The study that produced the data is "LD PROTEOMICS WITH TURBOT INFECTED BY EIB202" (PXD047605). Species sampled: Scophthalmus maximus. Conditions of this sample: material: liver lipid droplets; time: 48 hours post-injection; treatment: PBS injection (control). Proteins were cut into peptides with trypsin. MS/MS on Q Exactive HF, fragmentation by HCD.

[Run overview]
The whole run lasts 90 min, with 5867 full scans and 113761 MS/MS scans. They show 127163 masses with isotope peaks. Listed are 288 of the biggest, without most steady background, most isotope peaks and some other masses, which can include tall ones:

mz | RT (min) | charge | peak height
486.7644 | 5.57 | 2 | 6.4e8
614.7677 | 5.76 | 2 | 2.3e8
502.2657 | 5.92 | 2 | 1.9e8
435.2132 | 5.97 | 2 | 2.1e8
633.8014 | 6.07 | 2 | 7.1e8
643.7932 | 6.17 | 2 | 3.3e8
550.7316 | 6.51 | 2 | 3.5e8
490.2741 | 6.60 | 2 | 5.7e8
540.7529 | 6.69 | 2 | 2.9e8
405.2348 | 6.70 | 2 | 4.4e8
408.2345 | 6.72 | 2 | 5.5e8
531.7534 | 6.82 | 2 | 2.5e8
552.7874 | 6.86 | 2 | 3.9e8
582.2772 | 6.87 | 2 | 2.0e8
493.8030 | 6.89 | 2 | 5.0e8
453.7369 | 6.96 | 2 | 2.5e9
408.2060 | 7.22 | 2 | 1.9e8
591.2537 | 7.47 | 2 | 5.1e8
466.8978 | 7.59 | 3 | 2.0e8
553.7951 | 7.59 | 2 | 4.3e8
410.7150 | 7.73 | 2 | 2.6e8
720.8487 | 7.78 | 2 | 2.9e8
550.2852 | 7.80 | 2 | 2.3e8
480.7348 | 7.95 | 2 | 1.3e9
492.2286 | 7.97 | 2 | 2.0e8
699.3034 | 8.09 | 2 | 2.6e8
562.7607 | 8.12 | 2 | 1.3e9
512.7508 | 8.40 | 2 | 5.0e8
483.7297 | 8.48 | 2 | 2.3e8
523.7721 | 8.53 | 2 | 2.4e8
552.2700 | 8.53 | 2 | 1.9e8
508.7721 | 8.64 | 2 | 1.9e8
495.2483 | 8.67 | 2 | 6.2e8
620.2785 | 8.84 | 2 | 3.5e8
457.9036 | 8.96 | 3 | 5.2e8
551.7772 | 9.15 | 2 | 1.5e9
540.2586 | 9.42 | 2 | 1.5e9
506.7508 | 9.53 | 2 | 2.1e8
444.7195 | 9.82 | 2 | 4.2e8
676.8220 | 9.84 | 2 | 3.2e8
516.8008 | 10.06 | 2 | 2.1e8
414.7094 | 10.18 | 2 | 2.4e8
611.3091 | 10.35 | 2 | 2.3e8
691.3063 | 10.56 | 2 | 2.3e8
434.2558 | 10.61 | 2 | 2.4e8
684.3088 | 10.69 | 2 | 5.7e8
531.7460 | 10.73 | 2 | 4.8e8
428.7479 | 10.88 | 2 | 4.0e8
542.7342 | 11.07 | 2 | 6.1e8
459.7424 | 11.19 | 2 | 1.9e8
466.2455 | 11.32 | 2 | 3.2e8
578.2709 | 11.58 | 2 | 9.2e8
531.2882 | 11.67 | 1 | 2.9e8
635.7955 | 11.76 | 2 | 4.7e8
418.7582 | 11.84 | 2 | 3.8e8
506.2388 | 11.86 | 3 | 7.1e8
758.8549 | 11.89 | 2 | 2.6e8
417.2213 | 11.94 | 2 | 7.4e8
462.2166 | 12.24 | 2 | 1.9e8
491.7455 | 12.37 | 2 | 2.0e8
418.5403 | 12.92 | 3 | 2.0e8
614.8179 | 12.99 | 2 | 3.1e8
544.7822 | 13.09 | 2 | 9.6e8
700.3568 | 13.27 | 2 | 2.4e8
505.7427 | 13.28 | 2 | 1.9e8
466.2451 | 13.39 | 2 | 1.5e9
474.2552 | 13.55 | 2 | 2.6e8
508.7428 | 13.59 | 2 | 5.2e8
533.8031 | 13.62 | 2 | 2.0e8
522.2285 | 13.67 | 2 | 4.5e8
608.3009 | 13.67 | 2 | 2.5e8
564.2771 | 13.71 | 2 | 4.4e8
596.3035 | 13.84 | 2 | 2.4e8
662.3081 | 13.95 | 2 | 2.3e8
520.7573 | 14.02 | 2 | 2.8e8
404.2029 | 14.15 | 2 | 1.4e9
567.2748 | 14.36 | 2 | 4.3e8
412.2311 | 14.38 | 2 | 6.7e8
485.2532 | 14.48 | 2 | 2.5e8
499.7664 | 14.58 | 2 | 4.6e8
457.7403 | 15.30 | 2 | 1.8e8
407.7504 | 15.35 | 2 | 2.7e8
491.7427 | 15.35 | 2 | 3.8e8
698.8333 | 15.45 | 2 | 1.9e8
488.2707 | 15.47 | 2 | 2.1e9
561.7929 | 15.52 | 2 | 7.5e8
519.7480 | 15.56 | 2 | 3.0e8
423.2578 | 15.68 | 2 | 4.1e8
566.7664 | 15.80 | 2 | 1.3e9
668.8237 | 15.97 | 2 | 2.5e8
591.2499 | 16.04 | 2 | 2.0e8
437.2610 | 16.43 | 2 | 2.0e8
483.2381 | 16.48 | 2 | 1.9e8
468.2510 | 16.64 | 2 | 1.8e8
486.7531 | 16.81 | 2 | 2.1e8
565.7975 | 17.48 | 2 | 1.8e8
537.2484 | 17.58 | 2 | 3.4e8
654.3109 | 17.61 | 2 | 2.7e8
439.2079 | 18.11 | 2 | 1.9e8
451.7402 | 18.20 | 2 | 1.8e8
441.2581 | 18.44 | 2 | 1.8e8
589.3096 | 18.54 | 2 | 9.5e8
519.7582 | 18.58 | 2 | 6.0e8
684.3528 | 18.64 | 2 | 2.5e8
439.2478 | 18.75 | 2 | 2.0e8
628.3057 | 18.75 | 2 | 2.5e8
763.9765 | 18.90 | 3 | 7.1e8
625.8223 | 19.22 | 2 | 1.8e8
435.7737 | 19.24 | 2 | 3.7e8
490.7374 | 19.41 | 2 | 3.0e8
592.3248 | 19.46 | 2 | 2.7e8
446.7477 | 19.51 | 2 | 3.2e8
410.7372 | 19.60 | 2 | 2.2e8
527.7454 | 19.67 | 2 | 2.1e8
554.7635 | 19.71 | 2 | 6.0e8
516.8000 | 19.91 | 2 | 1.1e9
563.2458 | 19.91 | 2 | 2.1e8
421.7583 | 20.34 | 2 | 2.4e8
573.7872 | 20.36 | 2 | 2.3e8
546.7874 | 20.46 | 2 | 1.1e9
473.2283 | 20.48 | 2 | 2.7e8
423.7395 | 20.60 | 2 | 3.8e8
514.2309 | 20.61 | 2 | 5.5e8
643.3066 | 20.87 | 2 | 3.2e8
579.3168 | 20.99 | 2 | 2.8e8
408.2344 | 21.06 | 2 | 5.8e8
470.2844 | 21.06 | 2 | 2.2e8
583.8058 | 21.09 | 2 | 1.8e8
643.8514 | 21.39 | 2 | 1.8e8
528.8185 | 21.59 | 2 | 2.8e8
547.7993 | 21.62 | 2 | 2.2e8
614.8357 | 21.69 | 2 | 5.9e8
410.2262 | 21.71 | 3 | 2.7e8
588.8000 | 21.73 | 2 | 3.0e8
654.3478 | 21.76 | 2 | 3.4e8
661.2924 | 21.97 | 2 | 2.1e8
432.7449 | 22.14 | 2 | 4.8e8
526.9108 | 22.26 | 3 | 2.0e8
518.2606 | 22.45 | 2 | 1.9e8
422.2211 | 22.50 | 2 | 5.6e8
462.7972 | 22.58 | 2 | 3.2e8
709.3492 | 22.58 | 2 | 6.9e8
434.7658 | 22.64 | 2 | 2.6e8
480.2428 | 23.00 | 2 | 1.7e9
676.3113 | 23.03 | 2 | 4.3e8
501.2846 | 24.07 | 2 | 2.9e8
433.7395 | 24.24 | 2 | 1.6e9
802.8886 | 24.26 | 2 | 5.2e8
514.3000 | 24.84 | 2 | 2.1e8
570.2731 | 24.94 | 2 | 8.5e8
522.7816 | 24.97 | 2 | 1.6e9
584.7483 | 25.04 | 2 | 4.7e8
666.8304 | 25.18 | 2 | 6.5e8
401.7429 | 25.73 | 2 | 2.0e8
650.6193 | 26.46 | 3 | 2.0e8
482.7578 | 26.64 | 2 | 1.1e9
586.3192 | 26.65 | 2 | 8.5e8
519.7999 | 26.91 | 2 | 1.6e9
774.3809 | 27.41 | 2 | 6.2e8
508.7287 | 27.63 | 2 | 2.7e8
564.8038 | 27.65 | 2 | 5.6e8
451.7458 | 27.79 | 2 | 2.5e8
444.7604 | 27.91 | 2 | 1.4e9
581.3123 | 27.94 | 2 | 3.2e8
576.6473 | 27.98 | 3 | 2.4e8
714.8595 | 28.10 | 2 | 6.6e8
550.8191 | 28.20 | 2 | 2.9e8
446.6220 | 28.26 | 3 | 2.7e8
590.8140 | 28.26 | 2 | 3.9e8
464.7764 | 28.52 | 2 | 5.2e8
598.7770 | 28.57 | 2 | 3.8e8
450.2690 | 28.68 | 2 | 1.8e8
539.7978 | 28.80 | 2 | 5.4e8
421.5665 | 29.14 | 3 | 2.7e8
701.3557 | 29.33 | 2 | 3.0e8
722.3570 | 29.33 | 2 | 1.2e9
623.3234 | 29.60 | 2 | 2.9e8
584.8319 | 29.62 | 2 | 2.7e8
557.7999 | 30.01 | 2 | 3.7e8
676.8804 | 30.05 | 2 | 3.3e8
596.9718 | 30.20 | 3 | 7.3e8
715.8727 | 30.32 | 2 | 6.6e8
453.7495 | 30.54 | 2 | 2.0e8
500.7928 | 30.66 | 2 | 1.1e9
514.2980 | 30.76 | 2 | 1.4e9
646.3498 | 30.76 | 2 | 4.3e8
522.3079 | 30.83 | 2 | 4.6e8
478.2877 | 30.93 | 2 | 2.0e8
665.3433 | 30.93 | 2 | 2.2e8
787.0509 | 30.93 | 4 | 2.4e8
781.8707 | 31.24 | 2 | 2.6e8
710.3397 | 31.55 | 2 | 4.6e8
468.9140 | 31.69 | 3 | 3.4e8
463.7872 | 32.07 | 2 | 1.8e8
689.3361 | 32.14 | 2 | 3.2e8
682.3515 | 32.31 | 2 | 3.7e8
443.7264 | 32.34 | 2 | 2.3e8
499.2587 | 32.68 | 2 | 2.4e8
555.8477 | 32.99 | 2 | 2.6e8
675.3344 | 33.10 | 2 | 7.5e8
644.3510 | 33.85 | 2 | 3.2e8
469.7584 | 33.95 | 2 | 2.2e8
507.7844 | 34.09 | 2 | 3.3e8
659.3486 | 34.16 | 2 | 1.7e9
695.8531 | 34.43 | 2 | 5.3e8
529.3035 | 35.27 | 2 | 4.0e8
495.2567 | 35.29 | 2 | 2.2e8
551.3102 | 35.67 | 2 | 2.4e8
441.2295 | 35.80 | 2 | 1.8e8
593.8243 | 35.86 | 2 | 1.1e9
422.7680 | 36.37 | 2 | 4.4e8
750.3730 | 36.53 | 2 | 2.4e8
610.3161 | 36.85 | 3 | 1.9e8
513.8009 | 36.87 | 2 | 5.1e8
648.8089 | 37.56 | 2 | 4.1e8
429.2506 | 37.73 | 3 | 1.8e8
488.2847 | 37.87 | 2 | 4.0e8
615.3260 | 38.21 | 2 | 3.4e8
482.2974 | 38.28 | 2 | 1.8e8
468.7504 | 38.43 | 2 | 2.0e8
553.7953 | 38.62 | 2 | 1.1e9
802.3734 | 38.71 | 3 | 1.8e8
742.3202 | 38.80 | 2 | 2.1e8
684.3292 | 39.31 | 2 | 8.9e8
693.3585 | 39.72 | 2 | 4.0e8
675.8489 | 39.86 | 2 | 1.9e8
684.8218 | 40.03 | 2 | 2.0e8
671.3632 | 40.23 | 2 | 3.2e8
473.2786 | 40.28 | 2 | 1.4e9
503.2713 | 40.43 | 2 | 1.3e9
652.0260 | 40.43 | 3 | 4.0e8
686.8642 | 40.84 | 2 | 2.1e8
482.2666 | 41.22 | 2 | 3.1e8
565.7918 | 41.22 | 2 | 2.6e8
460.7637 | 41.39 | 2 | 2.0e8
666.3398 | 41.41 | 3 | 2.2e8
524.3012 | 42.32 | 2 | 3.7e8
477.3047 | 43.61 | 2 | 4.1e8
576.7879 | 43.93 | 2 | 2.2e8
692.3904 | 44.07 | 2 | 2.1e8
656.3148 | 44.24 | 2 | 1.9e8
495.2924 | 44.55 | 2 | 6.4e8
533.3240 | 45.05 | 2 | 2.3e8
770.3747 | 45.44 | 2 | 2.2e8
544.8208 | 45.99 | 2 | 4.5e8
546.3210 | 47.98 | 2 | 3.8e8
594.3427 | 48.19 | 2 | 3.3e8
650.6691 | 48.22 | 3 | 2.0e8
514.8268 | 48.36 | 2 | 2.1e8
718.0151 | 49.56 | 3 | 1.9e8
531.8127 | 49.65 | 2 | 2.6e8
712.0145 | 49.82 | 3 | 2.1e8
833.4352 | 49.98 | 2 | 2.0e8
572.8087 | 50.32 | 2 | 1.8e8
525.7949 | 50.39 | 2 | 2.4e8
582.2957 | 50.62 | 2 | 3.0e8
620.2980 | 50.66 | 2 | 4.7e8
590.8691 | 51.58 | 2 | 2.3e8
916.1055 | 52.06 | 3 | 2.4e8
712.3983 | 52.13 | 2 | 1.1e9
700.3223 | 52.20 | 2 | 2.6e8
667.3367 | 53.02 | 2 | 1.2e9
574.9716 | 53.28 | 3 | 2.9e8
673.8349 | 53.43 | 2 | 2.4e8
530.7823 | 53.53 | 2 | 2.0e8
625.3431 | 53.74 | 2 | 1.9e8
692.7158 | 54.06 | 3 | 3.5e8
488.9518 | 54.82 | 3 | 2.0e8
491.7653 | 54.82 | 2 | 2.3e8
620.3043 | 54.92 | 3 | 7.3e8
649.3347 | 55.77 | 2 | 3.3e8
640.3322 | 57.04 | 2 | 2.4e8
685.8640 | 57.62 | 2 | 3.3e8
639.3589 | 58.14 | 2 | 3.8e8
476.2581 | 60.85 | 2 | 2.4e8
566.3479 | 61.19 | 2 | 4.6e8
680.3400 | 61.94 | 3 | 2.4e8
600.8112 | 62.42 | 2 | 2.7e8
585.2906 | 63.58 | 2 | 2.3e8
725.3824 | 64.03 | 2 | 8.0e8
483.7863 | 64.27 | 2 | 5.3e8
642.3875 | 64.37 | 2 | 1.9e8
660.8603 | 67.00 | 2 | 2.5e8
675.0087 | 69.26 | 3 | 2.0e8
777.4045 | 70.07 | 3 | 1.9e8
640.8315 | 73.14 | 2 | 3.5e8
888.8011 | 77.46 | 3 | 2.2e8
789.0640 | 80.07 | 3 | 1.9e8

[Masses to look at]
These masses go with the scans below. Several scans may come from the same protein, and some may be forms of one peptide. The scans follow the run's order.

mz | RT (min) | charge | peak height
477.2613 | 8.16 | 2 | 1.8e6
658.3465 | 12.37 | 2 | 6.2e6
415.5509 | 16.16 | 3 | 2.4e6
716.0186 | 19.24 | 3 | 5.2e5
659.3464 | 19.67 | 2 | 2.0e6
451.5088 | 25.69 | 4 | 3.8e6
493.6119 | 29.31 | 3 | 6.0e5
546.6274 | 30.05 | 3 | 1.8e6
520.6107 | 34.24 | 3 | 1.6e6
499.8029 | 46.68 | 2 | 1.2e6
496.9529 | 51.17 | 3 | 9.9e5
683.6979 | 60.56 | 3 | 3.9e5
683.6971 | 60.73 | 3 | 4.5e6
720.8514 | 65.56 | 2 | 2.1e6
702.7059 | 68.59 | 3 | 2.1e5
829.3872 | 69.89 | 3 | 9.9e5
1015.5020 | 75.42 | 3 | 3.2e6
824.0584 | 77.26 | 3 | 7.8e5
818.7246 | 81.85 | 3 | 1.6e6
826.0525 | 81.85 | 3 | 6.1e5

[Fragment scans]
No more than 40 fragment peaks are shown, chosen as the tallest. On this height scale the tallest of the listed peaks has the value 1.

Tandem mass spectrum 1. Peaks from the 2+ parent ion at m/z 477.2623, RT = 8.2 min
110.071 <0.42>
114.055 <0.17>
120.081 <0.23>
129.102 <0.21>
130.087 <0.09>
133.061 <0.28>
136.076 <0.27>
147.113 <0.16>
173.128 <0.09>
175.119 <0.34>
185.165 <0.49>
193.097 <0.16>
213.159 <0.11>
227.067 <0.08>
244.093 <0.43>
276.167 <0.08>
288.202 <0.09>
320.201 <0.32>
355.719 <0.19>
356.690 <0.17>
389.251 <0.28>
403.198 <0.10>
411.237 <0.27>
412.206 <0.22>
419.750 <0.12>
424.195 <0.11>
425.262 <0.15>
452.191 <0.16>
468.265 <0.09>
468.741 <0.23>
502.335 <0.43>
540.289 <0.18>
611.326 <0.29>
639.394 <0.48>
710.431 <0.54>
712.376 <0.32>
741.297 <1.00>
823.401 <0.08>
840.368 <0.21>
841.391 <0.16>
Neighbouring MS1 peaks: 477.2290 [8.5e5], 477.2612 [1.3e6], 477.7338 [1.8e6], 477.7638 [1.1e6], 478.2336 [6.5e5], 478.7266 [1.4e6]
Putative peptide: DQAHILTR
Confidence: 99%
Protein: Family with sequence similarity 114 member A1 (FAM114A1, A0A8D3AGG7)
Peak annotations: 175.119 y(1)+; 276.167 y(2)+; 389.251 y(3)+; 502.335 y(4)+; 639.394 y(5)+; 320.201 y(5)++; 710.431 y(6)+; 355.719 y(6)++; 419.750 y(7)++; 244.093 b(2)+; 452.191 b(4)+; 411.237 y(7)-NH3++; 227.067 b(2)-NH3+; 424.195 a(4)+; 110.071 imm. H

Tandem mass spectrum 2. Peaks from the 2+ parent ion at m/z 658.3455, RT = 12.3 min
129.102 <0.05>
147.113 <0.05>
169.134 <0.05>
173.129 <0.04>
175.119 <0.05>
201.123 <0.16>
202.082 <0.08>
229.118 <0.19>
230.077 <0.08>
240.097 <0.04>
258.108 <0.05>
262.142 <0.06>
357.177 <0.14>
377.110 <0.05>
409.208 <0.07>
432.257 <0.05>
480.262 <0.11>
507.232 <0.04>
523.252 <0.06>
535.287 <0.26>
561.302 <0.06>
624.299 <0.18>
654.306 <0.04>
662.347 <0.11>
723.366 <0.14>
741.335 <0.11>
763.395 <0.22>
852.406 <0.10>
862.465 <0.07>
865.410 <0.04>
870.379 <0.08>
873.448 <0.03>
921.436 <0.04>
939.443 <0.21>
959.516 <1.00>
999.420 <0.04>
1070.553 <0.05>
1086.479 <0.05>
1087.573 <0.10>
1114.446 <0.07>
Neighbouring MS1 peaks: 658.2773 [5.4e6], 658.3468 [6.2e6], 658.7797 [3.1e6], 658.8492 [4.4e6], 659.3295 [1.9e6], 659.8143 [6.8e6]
Putative peptide: VEQPVTTETVGR
Confidence: 99%
Protein: Family with sequence similarity 114 member A1 (FAM114A1, A0A8D3AGG7)
Peak annotations: 175.119 y(1)+; 432.257 y(4)+; 561.302 y(5)+; 662.347 y(6)+; 763.395 y(7)+; 862.465 y(8)+; 959.516 y(9)+; 480.262 y(9)++; 1087.573 y(10)+; 229.118 b(2)+; 357.177 b(3)+; 1070.553 y(10)-NH3+; 535.287 b(5)-H2O+; 201.123 a(2)+; 240.097 EQ-H2O internal; 258.108 EQ internal
Apparently also in the isolation window: NDM[+15.9949]SEVTNFDK (2+), giving 147.113 y(1)+; 230.077 b(2)+; 262.142 y(2)+; 409.208 y(3)+; 523.252 y(4)+; 624.299 y(5)+; 723.366 y(6)+; 852.406 y(7)+; 939.443 y(8)+; 1086.479 y(9)+

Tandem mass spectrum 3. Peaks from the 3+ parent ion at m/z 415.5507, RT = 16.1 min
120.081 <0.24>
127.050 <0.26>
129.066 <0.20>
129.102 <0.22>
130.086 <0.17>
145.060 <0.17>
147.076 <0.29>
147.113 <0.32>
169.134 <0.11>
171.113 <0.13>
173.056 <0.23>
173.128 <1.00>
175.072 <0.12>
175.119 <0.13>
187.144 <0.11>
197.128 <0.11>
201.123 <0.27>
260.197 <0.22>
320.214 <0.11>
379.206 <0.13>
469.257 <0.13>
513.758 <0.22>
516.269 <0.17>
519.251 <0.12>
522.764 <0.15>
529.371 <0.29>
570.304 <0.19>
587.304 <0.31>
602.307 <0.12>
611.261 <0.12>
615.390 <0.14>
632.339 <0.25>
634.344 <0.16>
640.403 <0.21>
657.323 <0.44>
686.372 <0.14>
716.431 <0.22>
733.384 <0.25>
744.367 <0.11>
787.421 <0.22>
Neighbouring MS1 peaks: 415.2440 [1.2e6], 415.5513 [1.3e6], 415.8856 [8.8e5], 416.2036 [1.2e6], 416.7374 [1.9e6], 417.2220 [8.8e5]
Putative peptide: TVEQTVAHFGR
Confidence: 99%
Protein: Uncharacterized protein (F2P81_014283, A0A6A4SLZ2)
Peak annotations: 175.119 y(1)+; 379.206 y(3)+; 516.269 y(4)+; 587.304 y(5)+; 686.372 y(6)+; 787.421 y(7)+; 522.764 y(9)++; 201.123 b(2)+; 513.758 y(9)-H2O++; 173.128 a(2)+; 120.081 imm. F

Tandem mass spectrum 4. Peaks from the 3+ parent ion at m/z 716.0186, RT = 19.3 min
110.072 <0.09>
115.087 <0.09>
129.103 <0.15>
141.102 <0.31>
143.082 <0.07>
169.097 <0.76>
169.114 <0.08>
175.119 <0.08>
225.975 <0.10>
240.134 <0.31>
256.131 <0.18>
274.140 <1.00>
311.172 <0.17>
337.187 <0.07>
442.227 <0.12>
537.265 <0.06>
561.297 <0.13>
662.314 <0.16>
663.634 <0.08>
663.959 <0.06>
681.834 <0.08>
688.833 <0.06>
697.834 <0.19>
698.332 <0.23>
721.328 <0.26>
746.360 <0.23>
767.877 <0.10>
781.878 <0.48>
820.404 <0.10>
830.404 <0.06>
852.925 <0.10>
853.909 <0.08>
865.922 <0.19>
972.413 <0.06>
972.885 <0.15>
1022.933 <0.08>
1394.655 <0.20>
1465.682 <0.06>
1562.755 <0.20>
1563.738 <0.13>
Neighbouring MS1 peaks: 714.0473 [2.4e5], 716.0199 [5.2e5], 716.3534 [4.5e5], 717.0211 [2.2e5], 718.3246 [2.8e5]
Putative peptide: unidentified

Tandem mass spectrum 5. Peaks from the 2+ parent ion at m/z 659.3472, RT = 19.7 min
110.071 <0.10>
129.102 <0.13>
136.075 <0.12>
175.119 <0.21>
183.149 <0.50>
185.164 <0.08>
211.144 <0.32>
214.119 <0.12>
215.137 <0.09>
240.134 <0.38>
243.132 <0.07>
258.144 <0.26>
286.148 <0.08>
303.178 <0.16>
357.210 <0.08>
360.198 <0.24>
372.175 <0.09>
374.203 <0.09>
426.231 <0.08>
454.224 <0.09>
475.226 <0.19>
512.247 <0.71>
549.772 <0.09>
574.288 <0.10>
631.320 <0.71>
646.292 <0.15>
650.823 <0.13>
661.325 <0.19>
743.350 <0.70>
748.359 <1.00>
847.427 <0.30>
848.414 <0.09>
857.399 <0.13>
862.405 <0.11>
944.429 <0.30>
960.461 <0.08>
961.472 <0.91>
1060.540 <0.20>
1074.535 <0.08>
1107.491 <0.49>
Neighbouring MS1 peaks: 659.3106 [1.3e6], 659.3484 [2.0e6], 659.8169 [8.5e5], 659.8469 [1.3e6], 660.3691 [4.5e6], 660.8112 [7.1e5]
Putative peptide: GSIVNVSSVN[+0.9840]GQR
Confidence: 90%
Protein: Uncharacterized protein (F2P81_014283, A0A6A4SLZ2)
Peak annotations: 175.119 y(1)+; 303.178 y(2)+; 360.198 y(3)+; 475.226 y(4)+; 574.288 y(5)+; 661.325 y(6)+; 748.359 y(7)+; 847.427 y(8)+; 961.472 y(9)+; 1060.540 y(10)+; 258.144 b(3)+; 357.210 b(4)+; 286.148 y(2)-NH3+; 240.134 b(3)-H2O+; 454.224 b(5)-NH3+; 650.823 parent-NH3++; 214.119 VN internal

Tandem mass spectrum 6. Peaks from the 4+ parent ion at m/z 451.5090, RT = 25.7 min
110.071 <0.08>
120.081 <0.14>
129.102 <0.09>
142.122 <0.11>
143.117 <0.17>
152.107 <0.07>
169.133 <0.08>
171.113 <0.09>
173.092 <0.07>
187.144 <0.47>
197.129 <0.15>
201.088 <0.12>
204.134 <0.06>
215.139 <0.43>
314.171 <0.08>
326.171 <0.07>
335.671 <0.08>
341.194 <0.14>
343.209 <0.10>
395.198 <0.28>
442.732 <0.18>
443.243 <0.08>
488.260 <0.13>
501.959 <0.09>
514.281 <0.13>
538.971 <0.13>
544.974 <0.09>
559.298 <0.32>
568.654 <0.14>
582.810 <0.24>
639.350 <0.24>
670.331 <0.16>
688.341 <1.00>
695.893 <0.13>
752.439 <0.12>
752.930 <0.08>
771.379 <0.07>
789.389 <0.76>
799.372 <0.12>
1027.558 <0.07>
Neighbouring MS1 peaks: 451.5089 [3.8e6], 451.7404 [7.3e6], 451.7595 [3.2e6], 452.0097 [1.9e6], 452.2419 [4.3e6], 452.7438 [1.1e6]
Putative peptide: VAELILHGQELEKPAR
Confidence: 99%
Protein: Family with sequence similarity 114 member A1 (FAM114A1, A0A8D3AGG7)
Peak annotations: 343.209 y(3)+; 1027.558 y(9)+; 514.281 y(9)++; 582.810 y(10)++; 639.350 y(11)++; 695.893 y(12)++; 752.439 y(13)++; 501.959 y(13)+++; 544.974 y(14)+++; 568.654 y(15)+++; 171.113 b(2)+; 143.117 a(2)+; 314.171 AEL internal; 110.071 imm. H

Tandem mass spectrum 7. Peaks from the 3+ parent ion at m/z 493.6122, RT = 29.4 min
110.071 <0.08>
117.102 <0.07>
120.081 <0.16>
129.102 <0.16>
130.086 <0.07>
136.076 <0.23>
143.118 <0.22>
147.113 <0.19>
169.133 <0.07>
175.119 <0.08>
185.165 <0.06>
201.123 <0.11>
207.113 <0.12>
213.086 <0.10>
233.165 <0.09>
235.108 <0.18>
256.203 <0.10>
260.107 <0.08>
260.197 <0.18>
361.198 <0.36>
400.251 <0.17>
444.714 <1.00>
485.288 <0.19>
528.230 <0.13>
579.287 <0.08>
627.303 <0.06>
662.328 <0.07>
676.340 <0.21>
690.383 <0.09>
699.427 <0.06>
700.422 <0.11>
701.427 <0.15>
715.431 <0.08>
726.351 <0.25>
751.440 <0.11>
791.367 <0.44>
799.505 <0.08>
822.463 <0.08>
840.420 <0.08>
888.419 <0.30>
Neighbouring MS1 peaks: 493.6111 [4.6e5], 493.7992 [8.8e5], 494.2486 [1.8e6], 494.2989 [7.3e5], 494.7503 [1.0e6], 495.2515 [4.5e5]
Putative peptide: VAELILHGQELEK
Confidence: 70%
Protein: Family with sequence similarity 114 member A1 (FAM114A1, A0A8D3AGG7), if the peptide is right
Peak annotations: 147.113 y(1)+; 840.420 y(7)+; 690.383 y(12)++; 129.102 y(1)-H2O+; 130.086 y(1)-NH3+; 143.118 a(2)+; 110.071 imm. H

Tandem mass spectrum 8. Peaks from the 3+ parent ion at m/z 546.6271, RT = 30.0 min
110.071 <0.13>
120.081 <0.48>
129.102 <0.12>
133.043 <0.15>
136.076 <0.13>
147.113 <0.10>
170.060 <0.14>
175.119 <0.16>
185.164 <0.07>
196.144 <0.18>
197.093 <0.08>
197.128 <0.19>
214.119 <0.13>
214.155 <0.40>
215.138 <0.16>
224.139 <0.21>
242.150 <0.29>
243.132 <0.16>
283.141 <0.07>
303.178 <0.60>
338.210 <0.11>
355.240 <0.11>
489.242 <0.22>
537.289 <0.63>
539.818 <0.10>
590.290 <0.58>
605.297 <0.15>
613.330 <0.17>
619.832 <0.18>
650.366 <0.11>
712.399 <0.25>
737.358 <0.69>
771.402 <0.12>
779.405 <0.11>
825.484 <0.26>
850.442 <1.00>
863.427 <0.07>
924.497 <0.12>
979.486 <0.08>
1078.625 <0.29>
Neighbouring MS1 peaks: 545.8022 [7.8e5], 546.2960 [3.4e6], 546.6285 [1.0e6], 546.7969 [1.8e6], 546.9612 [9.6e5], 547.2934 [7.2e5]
Putative peptide: VNSVC[+57.0215]PGVIVTEVHK
Confidence: 99%
Protein: Uncharacterized protein (F2P81_014283, A0A6A4SLZ2)
Peak annotations: 147.113 y(1)+; 613.330 y(5)+; 712.399 y(6)+; 825.484 y(7)+; 1078.625 y(10)+; 539.818 y(10)++; 619.832 y(11)++; 214.119 b(2)+; 129.102 y(1)-H2O+; 197.093 b(2)-NH3+; 283.141 b(3)-H2O+; 110.071 imm. H; 133.043 imm. C(cam)
Apparently also in the isolation window: QLLFTADQR (2+), giving 175.119 y(1)+; 242.150 b(2)+; 303.178 y(2)+; 489.242 y(4)+; 590.290 y(5)+; 737.358 y(6)+; 850.442 y(7)+

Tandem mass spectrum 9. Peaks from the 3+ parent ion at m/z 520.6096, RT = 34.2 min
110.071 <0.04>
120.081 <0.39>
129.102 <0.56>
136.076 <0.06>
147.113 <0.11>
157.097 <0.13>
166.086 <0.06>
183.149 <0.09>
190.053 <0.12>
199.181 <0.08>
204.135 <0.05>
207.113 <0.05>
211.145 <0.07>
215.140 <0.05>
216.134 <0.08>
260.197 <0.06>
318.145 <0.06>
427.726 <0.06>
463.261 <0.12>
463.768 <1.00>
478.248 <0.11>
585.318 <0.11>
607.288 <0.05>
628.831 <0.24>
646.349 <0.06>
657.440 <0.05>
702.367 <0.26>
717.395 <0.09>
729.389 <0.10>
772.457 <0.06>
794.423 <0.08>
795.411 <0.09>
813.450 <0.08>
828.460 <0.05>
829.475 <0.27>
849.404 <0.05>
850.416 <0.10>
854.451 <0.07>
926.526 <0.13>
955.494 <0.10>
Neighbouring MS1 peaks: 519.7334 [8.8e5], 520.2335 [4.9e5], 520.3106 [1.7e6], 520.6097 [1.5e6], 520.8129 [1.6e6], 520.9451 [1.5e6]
Putative peptide: GVFSTITHAVQNTGK
Confidence: 99%
Protein: Family with sequence similarity 114 member A1 (FAM114A1, A0A8D3AGG7)
Peak annotations: 147.113 y(1)+; 204.135 y(2)+; 646.349 y(6)+; 717.395 y(7)+; 854.451 y(8)+; 427.726 y(8)++; 955.494 y(9)+; 478.248 y(9)++; 585.318 y(11)++; 628.831 y(12)++; 702.367 y(13)++; 157.097 b(2)+; 129.102 a(2)+; 215.140 TI internal; 110.071 imm. H; 120.081 imm. F

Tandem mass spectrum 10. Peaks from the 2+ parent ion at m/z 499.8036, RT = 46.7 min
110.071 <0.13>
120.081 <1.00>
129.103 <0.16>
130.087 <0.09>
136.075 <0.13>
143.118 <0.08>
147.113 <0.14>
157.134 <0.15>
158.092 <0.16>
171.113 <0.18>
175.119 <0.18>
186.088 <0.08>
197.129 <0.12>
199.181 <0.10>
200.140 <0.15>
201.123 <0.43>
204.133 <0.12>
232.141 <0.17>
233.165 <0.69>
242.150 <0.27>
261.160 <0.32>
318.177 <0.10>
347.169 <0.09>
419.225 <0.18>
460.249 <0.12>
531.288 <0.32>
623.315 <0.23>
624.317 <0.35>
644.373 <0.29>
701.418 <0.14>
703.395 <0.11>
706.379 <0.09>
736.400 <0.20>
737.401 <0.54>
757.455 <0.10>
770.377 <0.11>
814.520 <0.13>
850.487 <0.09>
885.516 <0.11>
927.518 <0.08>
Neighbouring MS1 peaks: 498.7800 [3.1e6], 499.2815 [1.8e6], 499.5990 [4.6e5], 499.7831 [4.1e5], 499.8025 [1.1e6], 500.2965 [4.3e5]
Putative peptide: LGALLALN[+0.9840]GR
Confidence: 99%
Protein: Uncharacterized protein (F2P81_014283, A0A6A4SLZ2)
Peak annotations: 175.119 y(1)+; 232.141 y(2)+; 347.169 y(3)+; 460.249 y(4)+; 531.288 y(5)+; 644.373 y(6)+; 757.455 y(7)+; 885.516 y(9)+; 171.113 b(2)+; 242.150 b(3)+; 158.092 y(1)-NH3+; 143.118 a(2)+

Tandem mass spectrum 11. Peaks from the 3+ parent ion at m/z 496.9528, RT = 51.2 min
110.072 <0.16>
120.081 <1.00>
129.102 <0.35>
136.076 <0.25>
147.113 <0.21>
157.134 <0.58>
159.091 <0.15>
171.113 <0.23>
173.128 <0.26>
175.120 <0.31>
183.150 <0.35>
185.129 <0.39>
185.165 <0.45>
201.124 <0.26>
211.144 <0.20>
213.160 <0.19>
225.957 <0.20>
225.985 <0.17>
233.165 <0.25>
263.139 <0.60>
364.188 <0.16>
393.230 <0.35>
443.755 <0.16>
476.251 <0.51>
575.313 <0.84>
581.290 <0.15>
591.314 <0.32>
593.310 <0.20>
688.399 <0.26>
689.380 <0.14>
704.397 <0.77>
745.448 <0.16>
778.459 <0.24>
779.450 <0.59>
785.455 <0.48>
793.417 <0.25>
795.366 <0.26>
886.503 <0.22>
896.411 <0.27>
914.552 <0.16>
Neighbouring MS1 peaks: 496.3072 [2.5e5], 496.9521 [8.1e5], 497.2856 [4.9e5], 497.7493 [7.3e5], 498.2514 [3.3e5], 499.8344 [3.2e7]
Putative peptide: KFSDLLPLVGGQSK
Confidence: 90%
Protein: Family with sequence similarity 114 member A1 (FAM114A1, A0A8D3AGG7)
Peak annotations: 147.113 y(1)+; 476.251 y(5)+; 575.313 y(6)+; 688.399 y(7)+; 785.455 y(8)+; 393.230 y(8)++; 591.314 b(5)+; 704.397 b(6)+; 914.552 b(8)+; 129.102 y(1)-H2O+; 120.081 imm. F

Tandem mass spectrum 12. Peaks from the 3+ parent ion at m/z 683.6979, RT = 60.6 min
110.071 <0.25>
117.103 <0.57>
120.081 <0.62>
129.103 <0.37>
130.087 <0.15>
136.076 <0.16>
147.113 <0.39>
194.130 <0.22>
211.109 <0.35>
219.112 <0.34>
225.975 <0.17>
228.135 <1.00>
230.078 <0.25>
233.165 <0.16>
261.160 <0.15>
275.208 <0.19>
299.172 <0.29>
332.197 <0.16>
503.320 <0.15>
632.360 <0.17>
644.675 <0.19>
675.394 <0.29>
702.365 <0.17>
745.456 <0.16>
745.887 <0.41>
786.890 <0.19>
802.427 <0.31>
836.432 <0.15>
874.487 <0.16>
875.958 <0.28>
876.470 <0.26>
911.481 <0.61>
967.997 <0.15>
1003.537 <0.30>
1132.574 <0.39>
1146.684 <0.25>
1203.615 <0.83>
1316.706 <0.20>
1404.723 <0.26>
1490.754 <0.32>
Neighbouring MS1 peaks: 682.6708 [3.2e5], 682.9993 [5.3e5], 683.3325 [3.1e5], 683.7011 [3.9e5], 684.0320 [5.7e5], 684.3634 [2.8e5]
Putative peptide: VQAFLSSLAEEELEEVKK
Confidence: 99%
Protein: Family with sequence similarity 114 member A1 (FAM114A1, A0A8D3AGG7)
Peak annotations: 147.113 y(1)+; 275.208 y(2)+; 503.320 y(4)+; 632.360 y(5)+; 745.456 y(6)+; 874.487 y(7)+; 1003.537 y(8)+; 1132.574 y(9)+; 1203.615 y(10)+; 1316.706 y(11)+; 702.365 y(12)++; 1490.754 y(13)+; 745.887 y(13)++; 802.427 y(14)++; 875.958 y(15)++; 911.481 y(16)++; 228.135 b(2)+; 299.172 b(3)+; 129.103 y(1)-H2O+; 130.087 y(1)-NH3+; 211.109 b(2)-NH3+; 219.112 AF internal; 233.165 FL-CO internal; 261.160 FL internal; 332.197 AFL internal; 120.081 imm. F

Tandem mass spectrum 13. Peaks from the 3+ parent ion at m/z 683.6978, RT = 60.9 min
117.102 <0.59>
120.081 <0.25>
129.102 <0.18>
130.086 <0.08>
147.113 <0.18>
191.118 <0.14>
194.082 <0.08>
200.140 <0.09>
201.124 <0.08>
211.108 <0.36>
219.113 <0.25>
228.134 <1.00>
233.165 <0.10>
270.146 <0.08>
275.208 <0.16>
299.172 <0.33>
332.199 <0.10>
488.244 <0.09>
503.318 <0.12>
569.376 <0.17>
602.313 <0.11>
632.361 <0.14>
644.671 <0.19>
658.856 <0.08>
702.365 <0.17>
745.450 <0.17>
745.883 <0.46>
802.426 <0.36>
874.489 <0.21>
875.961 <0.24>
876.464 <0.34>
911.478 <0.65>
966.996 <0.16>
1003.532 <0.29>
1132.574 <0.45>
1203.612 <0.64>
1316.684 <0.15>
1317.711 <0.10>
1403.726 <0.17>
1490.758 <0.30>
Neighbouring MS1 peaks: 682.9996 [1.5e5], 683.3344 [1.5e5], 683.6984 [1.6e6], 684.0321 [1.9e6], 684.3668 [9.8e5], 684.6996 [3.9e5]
The same precursor as scan 12 and at about the same time. Shared peaks include scan 12's y(10)+, y(11)+, y(12)++, y(13)+, y(13)++, y(14)++, y(15)++ and y(16)++.
Putative peptide: VQAFLSSLAEEELEEVKK
Confidence: 99%
Protein: Family with sequence similarity 114 member A1 (FAM114A1, A0A8D3AGG7)
Peak annotations: 147.113 y(1)+; 275.208 y(2)+; 503.318 y(4)+; 632.361 y(5)+; 745.450 y(6)+; 874.489 y(7)+; 1003.532 y(8)+; 1132.574 y(9)+; 1203.612 y(10)+; 602.313 y(10)++; 1316.684 y(11)+; 658.856 y(11)++; 1403.726 y(12)+; 702.365 y(12)++; 1490.758 y(13)+; 745.883 y(13)++; 802.426 y(14)++; 875.961 y(15)++; 911.478 y(16)++; 228.134 b(2)+; 299.172 b(3)+; 129.102 y(1)-H2O+; 130.086 y(1)-NH3+; 966.996 y(17)-NH3++; 211.108 b(2)-NH3+; 200.140 a(2)+; 191.118 AF-CO internal; 201.124 LS internal; 219.113 AF internal; 332.199 AFL internal; 120.081 imm. F; 876.464 y(15)++ isotope

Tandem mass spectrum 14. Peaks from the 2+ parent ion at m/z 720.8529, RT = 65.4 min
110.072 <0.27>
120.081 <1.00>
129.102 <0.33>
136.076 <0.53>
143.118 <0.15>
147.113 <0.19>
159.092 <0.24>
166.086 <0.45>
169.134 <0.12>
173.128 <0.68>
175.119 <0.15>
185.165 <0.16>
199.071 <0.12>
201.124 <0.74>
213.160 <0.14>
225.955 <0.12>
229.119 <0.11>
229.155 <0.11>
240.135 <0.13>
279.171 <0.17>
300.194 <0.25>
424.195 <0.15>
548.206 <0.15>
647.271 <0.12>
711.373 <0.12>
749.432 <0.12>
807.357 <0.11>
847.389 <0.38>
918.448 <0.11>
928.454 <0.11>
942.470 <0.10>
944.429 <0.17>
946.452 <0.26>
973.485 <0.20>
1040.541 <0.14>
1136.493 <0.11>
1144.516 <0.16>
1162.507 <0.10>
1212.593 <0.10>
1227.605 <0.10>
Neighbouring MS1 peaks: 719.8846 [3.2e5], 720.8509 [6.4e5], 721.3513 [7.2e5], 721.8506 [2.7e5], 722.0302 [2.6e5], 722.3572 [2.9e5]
Putative peptide: TVVVEM[+15.9949]GDVESLF
Confidence: 99%
Protein: Aldehyde dehydrogenase 9 family, member A1a, tandem duplicate 2 (ALDH9A1, A0A8D2ZPU5)
Peak annotations: 166.086 y(1)+; 279.171 y(2)+; 201.124 b(2)+; 300.194 b(3)+; 847.389 b(8)+; 946.452 b(9)+; 1162.507 b(11)+; 928.454 b(9)-H2O+; 1144.516 b(11)-H2O+; 173.128 a(2)+; 229.119 VE internal; 120.081 imm. F

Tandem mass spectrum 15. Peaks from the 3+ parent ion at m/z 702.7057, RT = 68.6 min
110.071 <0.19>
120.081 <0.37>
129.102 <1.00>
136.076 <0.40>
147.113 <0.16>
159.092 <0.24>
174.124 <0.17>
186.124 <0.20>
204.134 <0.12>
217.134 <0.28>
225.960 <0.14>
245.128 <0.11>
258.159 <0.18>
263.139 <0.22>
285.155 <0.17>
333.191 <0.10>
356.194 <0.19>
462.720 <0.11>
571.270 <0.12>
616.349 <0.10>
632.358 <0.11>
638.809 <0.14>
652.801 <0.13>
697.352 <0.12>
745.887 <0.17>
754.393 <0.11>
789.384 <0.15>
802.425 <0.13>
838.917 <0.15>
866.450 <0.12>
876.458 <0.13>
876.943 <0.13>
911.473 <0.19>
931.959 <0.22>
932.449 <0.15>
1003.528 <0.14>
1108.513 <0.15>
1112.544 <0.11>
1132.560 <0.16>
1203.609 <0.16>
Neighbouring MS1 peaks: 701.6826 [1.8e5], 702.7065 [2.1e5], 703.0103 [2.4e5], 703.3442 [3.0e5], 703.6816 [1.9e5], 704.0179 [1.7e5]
Relative to scan 12, this peptide measures about 57.02 Da heavier. The peaks in common include scan 12's y(1)+, y(5)+, y(8)+, y(9)+, y(10)+, y(13)++, y(14)++ and y(16)++. Shifted by that mass: scan 12's b(2)+ to 285.155, b(3)+ to 356.194.
Putative peptide: [+57.0215]-VQAFLSSLAEEELEEVKK
Confidence: 70%
Protein: Family with sequence similarity 114 member A1 (FAM114A1, A0A8D3AGG7), if the peptide is right
Peak annotations: 147.113 y(1)+; 632.358 y(5)+; 1003.528 y(8)+; 1132.560 y(9)+; 1203.609 y(10)+; 745.887 y(13)++; 802.425 y(14)++; 911.473 y(16)++; 285.155 b(2)+; 356.194 b(3)+; 616.349 b(5)+; 129.102 a(1)+; 120.081 imm. F

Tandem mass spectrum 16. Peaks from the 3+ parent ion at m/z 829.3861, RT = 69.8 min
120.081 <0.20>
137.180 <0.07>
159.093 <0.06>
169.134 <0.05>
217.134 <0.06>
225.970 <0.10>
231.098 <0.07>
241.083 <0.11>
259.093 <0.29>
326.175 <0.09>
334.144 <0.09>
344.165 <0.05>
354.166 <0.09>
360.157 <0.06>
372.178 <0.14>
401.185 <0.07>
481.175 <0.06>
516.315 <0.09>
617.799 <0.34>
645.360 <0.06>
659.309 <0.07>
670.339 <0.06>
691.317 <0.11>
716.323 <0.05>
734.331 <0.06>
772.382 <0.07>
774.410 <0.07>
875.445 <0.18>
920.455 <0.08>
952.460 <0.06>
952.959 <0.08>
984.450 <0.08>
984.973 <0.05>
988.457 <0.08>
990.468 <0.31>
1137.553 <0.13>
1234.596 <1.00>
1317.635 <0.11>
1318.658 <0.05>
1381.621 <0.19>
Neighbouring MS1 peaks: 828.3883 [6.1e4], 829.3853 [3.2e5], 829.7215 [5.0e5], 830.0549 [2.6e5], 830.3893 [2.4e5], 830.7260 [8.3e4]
Putative peptide: EEIFGPVM[+15.9949]SVM[+15.9949]PFDTEEEVLR
Confidence: 99%
Protein: Aldehyde dehydrogenase 9 family, member A1a, tandem duplicate 2 (ALDH9A1, A0A8D2ZPU5)
Peak annotations: 516.315 y(4)+; 645.360 y(5)+; 774.410 y(6)+; 875.445 y(7)+; 990.468 y(8)+; 1137.553 y(9)+; 1234.596 y(10)+; 617.799 y(10)++; 1381.621 y(11)+; 691.317 y(11)++; 984.450 y(17)++; 259.093 b(2)+; 372.178 b(3)+; 772.382 b(7)+; 1317.635 y(11)-CH4SO+; 952.460 y(17)-CH4SO++; 241.083 b(2)-H2O+; 354.166 b(3)-H2O+; 988.457 b(9)-H2O+; 231.098 a(2)+; 334.144 VM[+15.9949]S internal; 344.165 PVM[+15.9949] internal; 360.157 PFD internal; 401.185 GPVM[+15.9949] internal; 481.175 M[+15.9949]SVM[+15.9949] internal; 120.081 imm. F; 952.959 y(17)-CH4SO++ isotope

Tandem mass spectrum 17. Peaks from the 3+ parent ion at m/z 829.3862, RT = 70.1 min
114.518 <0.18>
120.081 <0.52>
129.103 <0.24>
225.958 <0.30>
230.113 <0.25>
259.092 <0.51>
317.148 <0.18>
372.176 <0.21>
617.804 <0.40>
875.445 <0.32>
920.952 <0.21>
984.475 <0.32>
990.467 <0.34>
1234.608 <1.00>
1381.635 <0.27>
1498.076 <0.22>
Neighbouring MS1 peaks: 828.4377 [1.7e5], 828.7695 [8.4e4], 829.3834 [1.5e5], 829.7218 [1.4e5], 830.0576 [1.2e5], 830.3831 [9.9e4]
Same precursor as scan 16 and at about the same time. Shared peaks include scan 16's b(2)+, b(3)+, y(7)+, y(8)+, y(10)+, y(10)++ and y(11)+.
Putative peptide: EEIFGPVM[+15.9949]SVM[+15.9949]PFDTEEEVLR
Confidence: 90%
Protein: Aldehyde dehydrogenase 9 family, member A1a, tandem duplicate 2 (ALDH9A1, A0A8D2ZPU5)
Peak annotations: 875.445 y(7)+; 990.467 y(8)+; 1234.608 y(10)+; 617.804 y(10)++; 1381.635 y(11)+; 984.475 y(17)++; 259.092 b(2)+; 372.176 b(3)+; 120.081 imm. F

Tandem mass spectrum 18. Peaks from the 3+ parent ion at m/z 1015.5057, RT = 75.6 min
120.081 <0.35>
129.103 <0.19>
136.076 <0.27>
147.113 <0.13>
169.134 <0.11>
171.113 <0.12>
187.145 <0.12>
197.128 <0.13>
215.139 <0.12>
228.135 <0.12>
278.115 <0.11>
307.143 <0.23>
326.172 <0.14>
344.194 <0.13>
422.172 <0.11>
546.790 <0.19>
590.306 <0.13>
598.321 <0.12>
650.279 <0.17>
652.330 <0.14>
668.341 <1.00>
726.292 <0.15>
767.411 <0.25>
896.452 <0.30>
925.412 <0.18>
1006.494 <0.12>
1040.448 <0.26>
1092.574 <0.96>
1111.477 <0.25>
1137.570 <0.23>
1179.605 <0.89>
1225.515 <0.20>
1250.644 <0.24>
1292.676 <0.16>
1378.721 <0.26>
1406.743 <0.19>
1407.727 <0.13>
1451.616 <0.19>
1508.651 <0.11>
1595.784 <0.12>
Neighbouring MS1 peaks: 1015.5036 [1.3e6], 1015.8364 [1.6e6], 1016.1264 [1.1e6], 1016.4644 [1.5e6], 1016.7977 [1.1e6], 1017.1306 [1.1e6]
Putative peptide: VAANLEAGTC[+57.0215]FINNYNISPVEVPFGGYK
Confidence: 90%
Protein: Aldehyde dehydrogenase 9 family, member A1a, tandem duplicate 2 (ALDH9A1, A0A8D2ZPU5)
Peak annotations: 147.113 y(1)+; 668.341 y(6)+; 767.411 y(7)+; 896.452 y(8)+; 1092.574 y(10)+; 546.790 y(10)++; 1179.605 y(11)+; 590.306 y(11)++; 1406.743 y(13)+; 171.113 b(2)+; 598.321 b(6)+; 129.103 y(1)-H2O+; 652.330 b(7)-NH3+; 169.134 PV-CO internal; 197.128 PV internal; 228.135 NL internal; 278.115 NY internal; 326.172 PVE internal; 344.194 VPF internal; 120.081 imm. F; 136.076 imm. Y
Apparently also in the isolation window: ITFYQLSHFLQC[+57.0215]GPENADFQDLDC[+57.0215]K (3+), giving 215.139 b(2)+; 307.143 y(2)+; 422.172 y(3)+; 650.279 y(5)+; 925.412 y(7)+; 1111.477 y(9)+; 1137.570 b(9)+; 1225.515 y(10)+; 1378.721 b(11)+; 1451.616 y(12)+

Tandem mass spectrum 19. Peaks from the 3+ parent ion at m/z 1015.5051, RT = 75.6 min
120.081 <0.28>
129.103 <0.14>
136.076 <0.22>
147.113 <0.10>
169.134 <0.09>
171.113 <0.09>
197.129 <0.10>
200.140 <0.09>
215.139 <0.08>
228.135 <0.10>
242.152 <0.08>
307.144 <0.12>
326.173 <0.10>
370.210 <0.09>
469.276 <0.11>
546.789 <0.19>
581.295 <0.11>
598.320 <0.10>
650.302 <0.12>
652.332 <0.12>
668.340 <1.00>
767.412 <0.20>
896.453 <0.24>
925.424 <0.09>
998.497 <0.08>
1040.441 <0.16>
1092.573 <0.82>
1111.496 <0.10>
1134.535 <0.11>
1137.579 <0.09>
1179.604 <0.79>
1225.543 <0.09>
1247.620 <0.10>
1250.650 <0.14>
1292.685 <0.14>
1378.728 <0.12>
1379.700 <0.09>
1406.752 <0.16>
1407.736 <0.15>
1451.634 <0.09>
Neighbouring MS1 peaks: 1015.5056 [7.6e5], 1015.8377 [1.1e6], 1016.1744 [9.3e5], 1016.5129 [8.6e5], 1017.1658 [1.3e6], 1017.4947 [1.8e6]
Same precursor as scan 18 and at about the same time. The peaks in common include that scan's y(1)+, y(6)+, y(7)+, y(8)+, y(10)+, y(10)++, y(11)+ and y(13)+.
Putative peptide: VAANLEAGTC[+57.0215]FINNYNISPVEVPFGGYK
Confidence: 90%
Protein: Aldehyde dehydrogenase 9 family, member A1a, tandem duplicate 2 (ALDH9A1, A0A8D2ZPU5)
Peak annotations: 147.113 y(1)+; 668.340 y(6)+; 767.412 y(7)+; 896.453 y(8)+; 1092.573 y(10)+; 546.789 y(10)++; 1179.604 y(11)+; 1292.685 y(12)+; 1406.752 y(13)+; 171.113 b(2)+; 242.152 b(3)+; 469.276 b(5)+; 598.320 b(6)+; 1134.535 b(11)+; 1247.620 b(12)+; 129.103 y(1)-H2O+; 581.295 b(6)-NH3+; 652.332 b(7)-NH3+; 169.134 PV-CO internal; 197.129 PV internal; 200.140 NL-CO internal; 228.135 NL internal; 326.173 PVE internal; 370.210 AANL internal; 120.081 imm. F; 136.076 imm. Y

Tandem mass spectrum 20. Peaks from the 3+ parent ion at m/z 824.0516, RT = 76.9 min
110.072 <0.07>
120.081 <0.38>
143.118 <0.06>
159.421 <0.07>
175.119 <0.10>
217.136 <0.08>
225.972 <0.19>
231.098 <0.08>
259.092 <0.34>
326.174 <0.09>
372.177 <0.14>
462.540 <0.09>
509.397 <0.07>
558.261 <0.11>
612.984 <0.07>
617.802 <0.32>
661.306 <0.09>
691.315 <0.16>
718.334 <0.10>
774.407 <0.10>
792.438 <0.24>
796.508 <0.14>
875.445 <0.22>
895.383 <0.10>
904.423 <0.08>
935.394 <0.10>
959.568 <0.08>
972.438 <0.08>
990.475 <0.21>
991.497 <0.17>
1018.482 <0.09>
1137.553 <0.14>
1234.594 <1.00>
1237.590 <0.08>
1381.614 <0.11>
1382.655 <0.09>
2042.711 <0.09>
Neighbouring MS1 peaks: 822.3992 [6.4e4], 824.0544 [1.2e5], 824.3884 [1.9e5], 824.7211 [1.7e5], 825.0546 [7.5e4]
Relative to scan 16, this peptide measures about 16.00 Da lighter. Shared peaks include scan 16's b(3)+, y(6)+, y(7)+, y(9)+, y(10)+, y(10)++, y(11)+ and y(11)++.
Putative peptide: EEIFGPVMSVM[+15.9949]PFDTEEEVLR
Confidence: 85%
Protein: Aldehyde dehydrogenase 9 family, member A1a, tandem duplicate 2 (ALDH9A1, A0A8D2ZPU5)
Peak annotations: 175.119 y(1)+; 774.407 y(6)+; 875.445 y(7)+; 1137.553 y(9)+; 1234.594 y(10)+; 617.802 y(10)++; 1381.614 y(11)+; 691.315 y(11)++; 259.092 b(2)+; 372.177 b(3)+; 990.475 b(9)+; 558.261 b(5)-H2O+; 972.438 b(9)-H2O+; 231.098 a(2)+; 661.306 PVMSVM[+15.9949] internal; 120.081 imm. F

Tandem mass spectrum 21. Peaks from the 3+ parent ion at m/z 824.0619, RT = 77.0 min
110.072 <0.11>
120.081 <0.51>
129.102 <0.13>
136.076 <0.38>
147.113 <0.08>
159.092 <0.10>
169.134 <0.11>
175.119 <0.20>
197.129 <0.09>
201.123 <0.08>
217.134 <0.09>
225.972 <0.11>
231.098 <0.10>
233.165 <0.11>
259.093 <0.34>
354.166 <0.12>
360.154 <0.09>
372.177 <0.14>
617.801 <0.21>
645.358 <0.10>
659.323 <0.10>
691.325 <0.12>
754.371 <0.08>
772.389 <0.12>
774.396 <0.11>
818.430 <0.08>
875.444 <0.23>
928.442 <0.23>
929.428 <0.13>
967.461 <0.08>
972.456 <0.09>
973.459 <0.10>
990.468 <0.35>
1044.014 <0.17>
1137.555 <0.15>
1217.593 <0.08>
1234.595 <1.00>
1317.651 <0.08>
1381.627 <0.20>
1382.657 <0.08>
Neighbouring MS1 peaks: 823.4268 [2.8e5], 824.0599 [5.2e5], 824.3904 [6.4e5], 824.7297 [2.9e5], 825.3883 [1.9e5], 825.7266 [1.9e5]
Same precursor as scan 20 and at about the same time. The peaks in common include scan 20's y(1)+, y(6)+, y(7)+, y(9)+, y(10)+, y(10)++, y(11)+ and y(11)++.
Putative peptide: EEIFGPVMSVM[+15.9949]PFDTEEEVLR
Confidence: 90%
Protein: Aldehyde dehydrogenase 9 family, member A1a, tandem duplicate 2 (ALDH9A1, A0A8D2ZPU5)
Peak annotations: 175.119 y(1)+; 645.358 y(5)+; 774.396 y(6)+; 875.444 y(7)+; 1137.555 y(9)+; 1234.595 y(10)+; 617.801 y(10)++; 1381.627 y(11)+; 691.325 y(11)++; 259.093 b(2)+; 372.177 b(3)+; 772.389 b(7)+; 990.468 b(9)+; 973.459 y(8)-NH3+; 659.323 y(11)-CH4SO++; 967.461 y(17)-H2O++; 354.166 b(3)-H2O+; 754.371 b(7)-H2O+; 972.456 b(9)-H2O+; 231.098 a(2)+; 169.134 PV-CO internal; 197.129 PV internal; 360.154 PFD internal; 120.081 imm. F

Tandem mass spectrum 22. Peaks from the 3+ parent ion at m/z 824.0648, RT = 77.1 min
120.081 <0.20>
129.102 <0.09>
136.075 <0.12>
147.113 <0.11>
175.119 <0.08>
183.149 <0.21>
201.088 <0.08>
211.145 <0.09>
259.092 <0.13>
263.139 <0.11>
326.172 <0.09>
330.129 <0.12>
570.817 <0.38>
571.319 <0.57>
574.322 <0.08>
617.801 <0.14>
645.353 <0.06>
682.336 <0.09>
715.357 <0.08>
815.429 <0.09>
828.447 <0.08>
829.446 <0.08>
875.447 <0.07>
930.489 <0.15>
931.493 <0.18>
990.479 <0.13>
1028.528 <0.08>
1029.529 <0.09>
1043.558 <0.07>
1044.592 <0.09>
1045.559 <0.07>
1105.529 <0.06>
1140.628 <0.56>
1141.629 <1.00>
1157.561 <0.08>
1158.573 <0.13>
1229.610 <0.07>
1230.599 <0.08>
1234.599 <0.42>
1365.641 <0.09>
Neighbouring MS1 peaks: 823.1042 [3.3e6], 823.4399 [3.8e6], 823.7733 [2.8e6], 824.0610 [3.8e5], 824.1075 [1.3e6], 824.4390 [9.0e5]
The same precursor as scan 21 and at about the same time. A modification may sit on another residue here, which would move the fragments between the two sites. Recurring here: that scan's b(2)+, y(1)+, y(5)+, y(7)+, y(10)+ and y(10)++.
Putative peptide: EEIFGPVM[+15.9949]SVMPFDTEEEVLR
Confidence: 85%
Protein: Aldehyde dehydrogenase 9 family, member A1a, tandem duplicate 2 (ALDH9A1, A0A8D2ZPU5)
Peak annotations: 175.119 y(1)+; 645.353 y(5)+; 875.447 y(7)+; 990.479 y(8)+; 1234.599 y(10)+; 617.801 y(10)++; 1365.641 y(11)+; 259.092 b(2)+; 1105.529 b(10)+; 120.081 imm. F

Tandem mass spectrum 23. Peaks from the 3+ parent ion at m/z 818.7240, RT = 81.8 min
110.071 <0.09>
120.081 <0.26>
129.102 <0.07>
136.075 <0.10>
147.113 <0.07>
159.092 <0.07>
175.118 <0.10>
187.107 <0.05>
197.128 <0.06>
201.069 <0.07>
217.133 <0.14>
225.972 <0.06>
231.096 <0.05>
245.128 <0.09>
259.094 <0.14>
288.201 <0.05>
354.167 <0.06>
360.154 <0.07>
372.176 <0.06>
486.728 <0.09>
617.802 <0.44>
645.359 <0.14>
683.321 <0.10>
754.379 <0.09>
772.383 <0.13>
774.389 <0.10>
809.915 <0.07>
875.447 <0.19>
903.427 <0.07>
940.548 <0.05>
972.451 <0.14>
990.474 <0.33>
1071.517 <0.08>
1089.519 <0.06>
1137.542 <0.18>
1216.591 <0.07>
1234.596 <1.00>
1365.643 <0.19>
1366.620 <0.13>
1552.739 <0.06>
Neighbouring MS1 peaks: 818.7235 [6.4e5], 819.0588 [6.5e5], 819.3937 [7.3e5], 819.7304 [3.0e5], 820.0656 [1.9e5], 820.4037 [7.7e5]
Relative to scan 20, this peptide measures about 15.98 Da lighter. Shared peaks include that scan's b(3)+, b(9)+, y(1)+, y(6)+, y(7)+, y(9)+, y(10)+ and y(10)++. Moved by the same mass, divided by the ion's charge: that scan's y(11)+ to 1365.643, y(11)++ to 683.321.
Putative peptide: EEIFGPVMSVMPFDTEEEVLR
Confidence: 99%
Protein: Aldehyde dehydrogenase 9 family, member A1a, tandem duplicate 2 (ALDH9A1, A0A8D2ZPU5)
Peak annotations: 175.118 y(1)+; 288.201 y(2)+; 645.359 y(5)+; 774.389 y(6)+; 875.447 y(7)+; 1137.542 y(9)+; 1234.596 y(10)+; 617.802 y(10)++; 1365.643 y(11)+; 683.321 y(11)++; 259.094 b(2)+; 372.176 b(3)+; 772.383 b(7)+; 903.427 b(8)+; 990.474 b(9)+; 1089.519 b(10)+; 486.728 y(8)-H2O++; 1216.591 y(10)-H2O+; 354.167 b(3)-H2O+; 754.379 b(7)-H2O+; 972.451 b(9)-H2O+; 1071.517 b(10)-H2O+; 231.096 a(2)+; 187.107 SV internal; 197.128 PV internal; 217.133 PF-CO internal; 245.128 PF internal; 360.154 PFD internal; 120.081 imm. F

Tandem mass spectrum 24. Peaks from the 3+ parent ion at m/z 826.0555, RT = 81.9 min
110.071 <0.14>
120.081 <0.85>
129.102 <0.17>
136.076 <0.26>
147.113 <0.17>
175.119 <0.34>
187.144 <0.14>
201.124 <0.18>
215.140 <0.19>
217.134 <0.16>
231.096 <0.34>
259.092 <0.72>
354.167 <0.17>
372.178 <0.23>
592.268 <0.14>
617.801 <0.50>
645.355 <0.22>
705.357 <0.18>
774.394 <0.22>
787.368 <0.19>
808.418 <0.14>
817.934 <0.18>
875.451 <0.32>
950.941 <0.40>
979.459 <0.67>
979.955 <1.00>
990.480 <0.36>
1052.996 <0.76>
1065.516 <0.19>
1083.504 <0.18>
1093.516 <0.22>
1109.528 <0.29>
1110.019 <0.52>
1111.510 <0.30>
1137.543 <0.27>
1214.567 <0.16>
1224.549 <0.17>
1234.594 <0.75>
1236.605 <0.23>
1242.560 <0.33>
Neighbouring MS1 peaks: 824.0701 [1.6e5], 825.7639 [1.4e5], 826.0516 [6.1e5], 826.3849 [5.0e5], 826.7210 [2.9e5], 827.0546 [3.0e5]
Putative peptide: unassigned

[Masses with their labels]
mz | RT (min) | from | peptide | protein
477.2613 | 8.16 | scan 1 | DQAHILTR | FAM114A1
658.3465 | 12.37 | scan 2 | VEQPVTTETVGR | FAM114A1
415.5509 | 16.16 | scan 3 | TVEQTVAHFGR | Uncharacterized protein (A0A6A4SLZ2)
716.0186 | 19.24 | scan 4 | not assigned | -
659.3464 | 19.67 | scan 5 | GSIVNVSSVN[+0.9840]GQR | Uncharacterized protein (A0A6A4SLZ2)
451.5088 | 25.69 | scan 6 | VAELILHGQELEKPAR | FAM114A1
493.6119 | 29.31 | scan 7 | VAELILHGQELEK (uncertain) | FAM114A1, if the peptide is right
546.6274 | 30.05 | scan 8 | VNSVC[+57.0215]PGVIVTEVHK | Uncharacterized protein (A0A6A4SLZ2)
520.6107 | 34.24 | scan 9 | GVFSTITHAVQNTGK | FAM114A1
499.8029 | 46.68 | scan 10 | LGALLALN[+0.9840]GR | Uncharacterized protein (A0A6A4SLZ2)
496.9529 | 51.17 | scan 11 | KFSDLLPLVGGQSK | FAM114A1
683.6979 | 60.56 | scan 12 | VQAFLSSLAEEELEEVKK | FAM114A1
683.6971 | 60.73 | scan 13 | VQAFLSSLAEEELEEVKK | FAM114A1
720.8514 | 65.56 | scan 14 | TVVVEM[+15.9949]GDVESLF | ALDH9A1
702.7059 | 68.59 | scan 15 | [+57.0215]-VQAFLSSLAEEELEEVKK (uncertain) | FAM114A1, if the peptide is right
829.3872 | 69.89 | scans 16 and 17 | EEIFGPVM[+15.9949]SVM[+15.9949]PFDTEEEVLR | ALDH9A1
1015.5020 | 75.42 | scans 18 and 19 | VAANLEAGTC[+57.0215]FINNYNISPVEVPFGGYK | ALDH9A1
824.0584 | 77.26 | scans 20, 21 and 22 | EEIFGPVMSVM[+15.9949]PFDTEEEVLR | ALDH9A1
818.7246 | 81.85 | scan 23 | EEIFGPVMSVMPFDTEEEVLR | ALDH9A1
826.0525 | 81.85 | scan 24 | not assigned | -

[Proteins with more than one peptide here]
- Scans 1, 2, 6, 9, 11, 12 and 13: 6 peptides of Family with sequence similarity 114 member A1 (FAM114A1, A0A8D3AGG7). These scans cover residues 207-221, 316-333, 423-434, 505-528 and 543-556 of its 611 residues. Scans 7 and 15 may belong here too.
- Scans 3, 5, 8 and 10: 4 peptides of Uncharacterized protein (F2P81_014283, A0A6A4SLZ2). These scans cover residues 20-29, 65-75, 126-138 and 171-185 of its 288 residues.
- Scans 14, 16, 17, 18, 19, 20, 21, 22 and 23: 3 peptides of Aldehyde dehydrogenase 9 family, member A1a, tandem duplicate 2 (ALDH9A1, A0A8D2ZPU5). These scans cover residues 424-444, 468-495 and 516-528 of its 528 residues.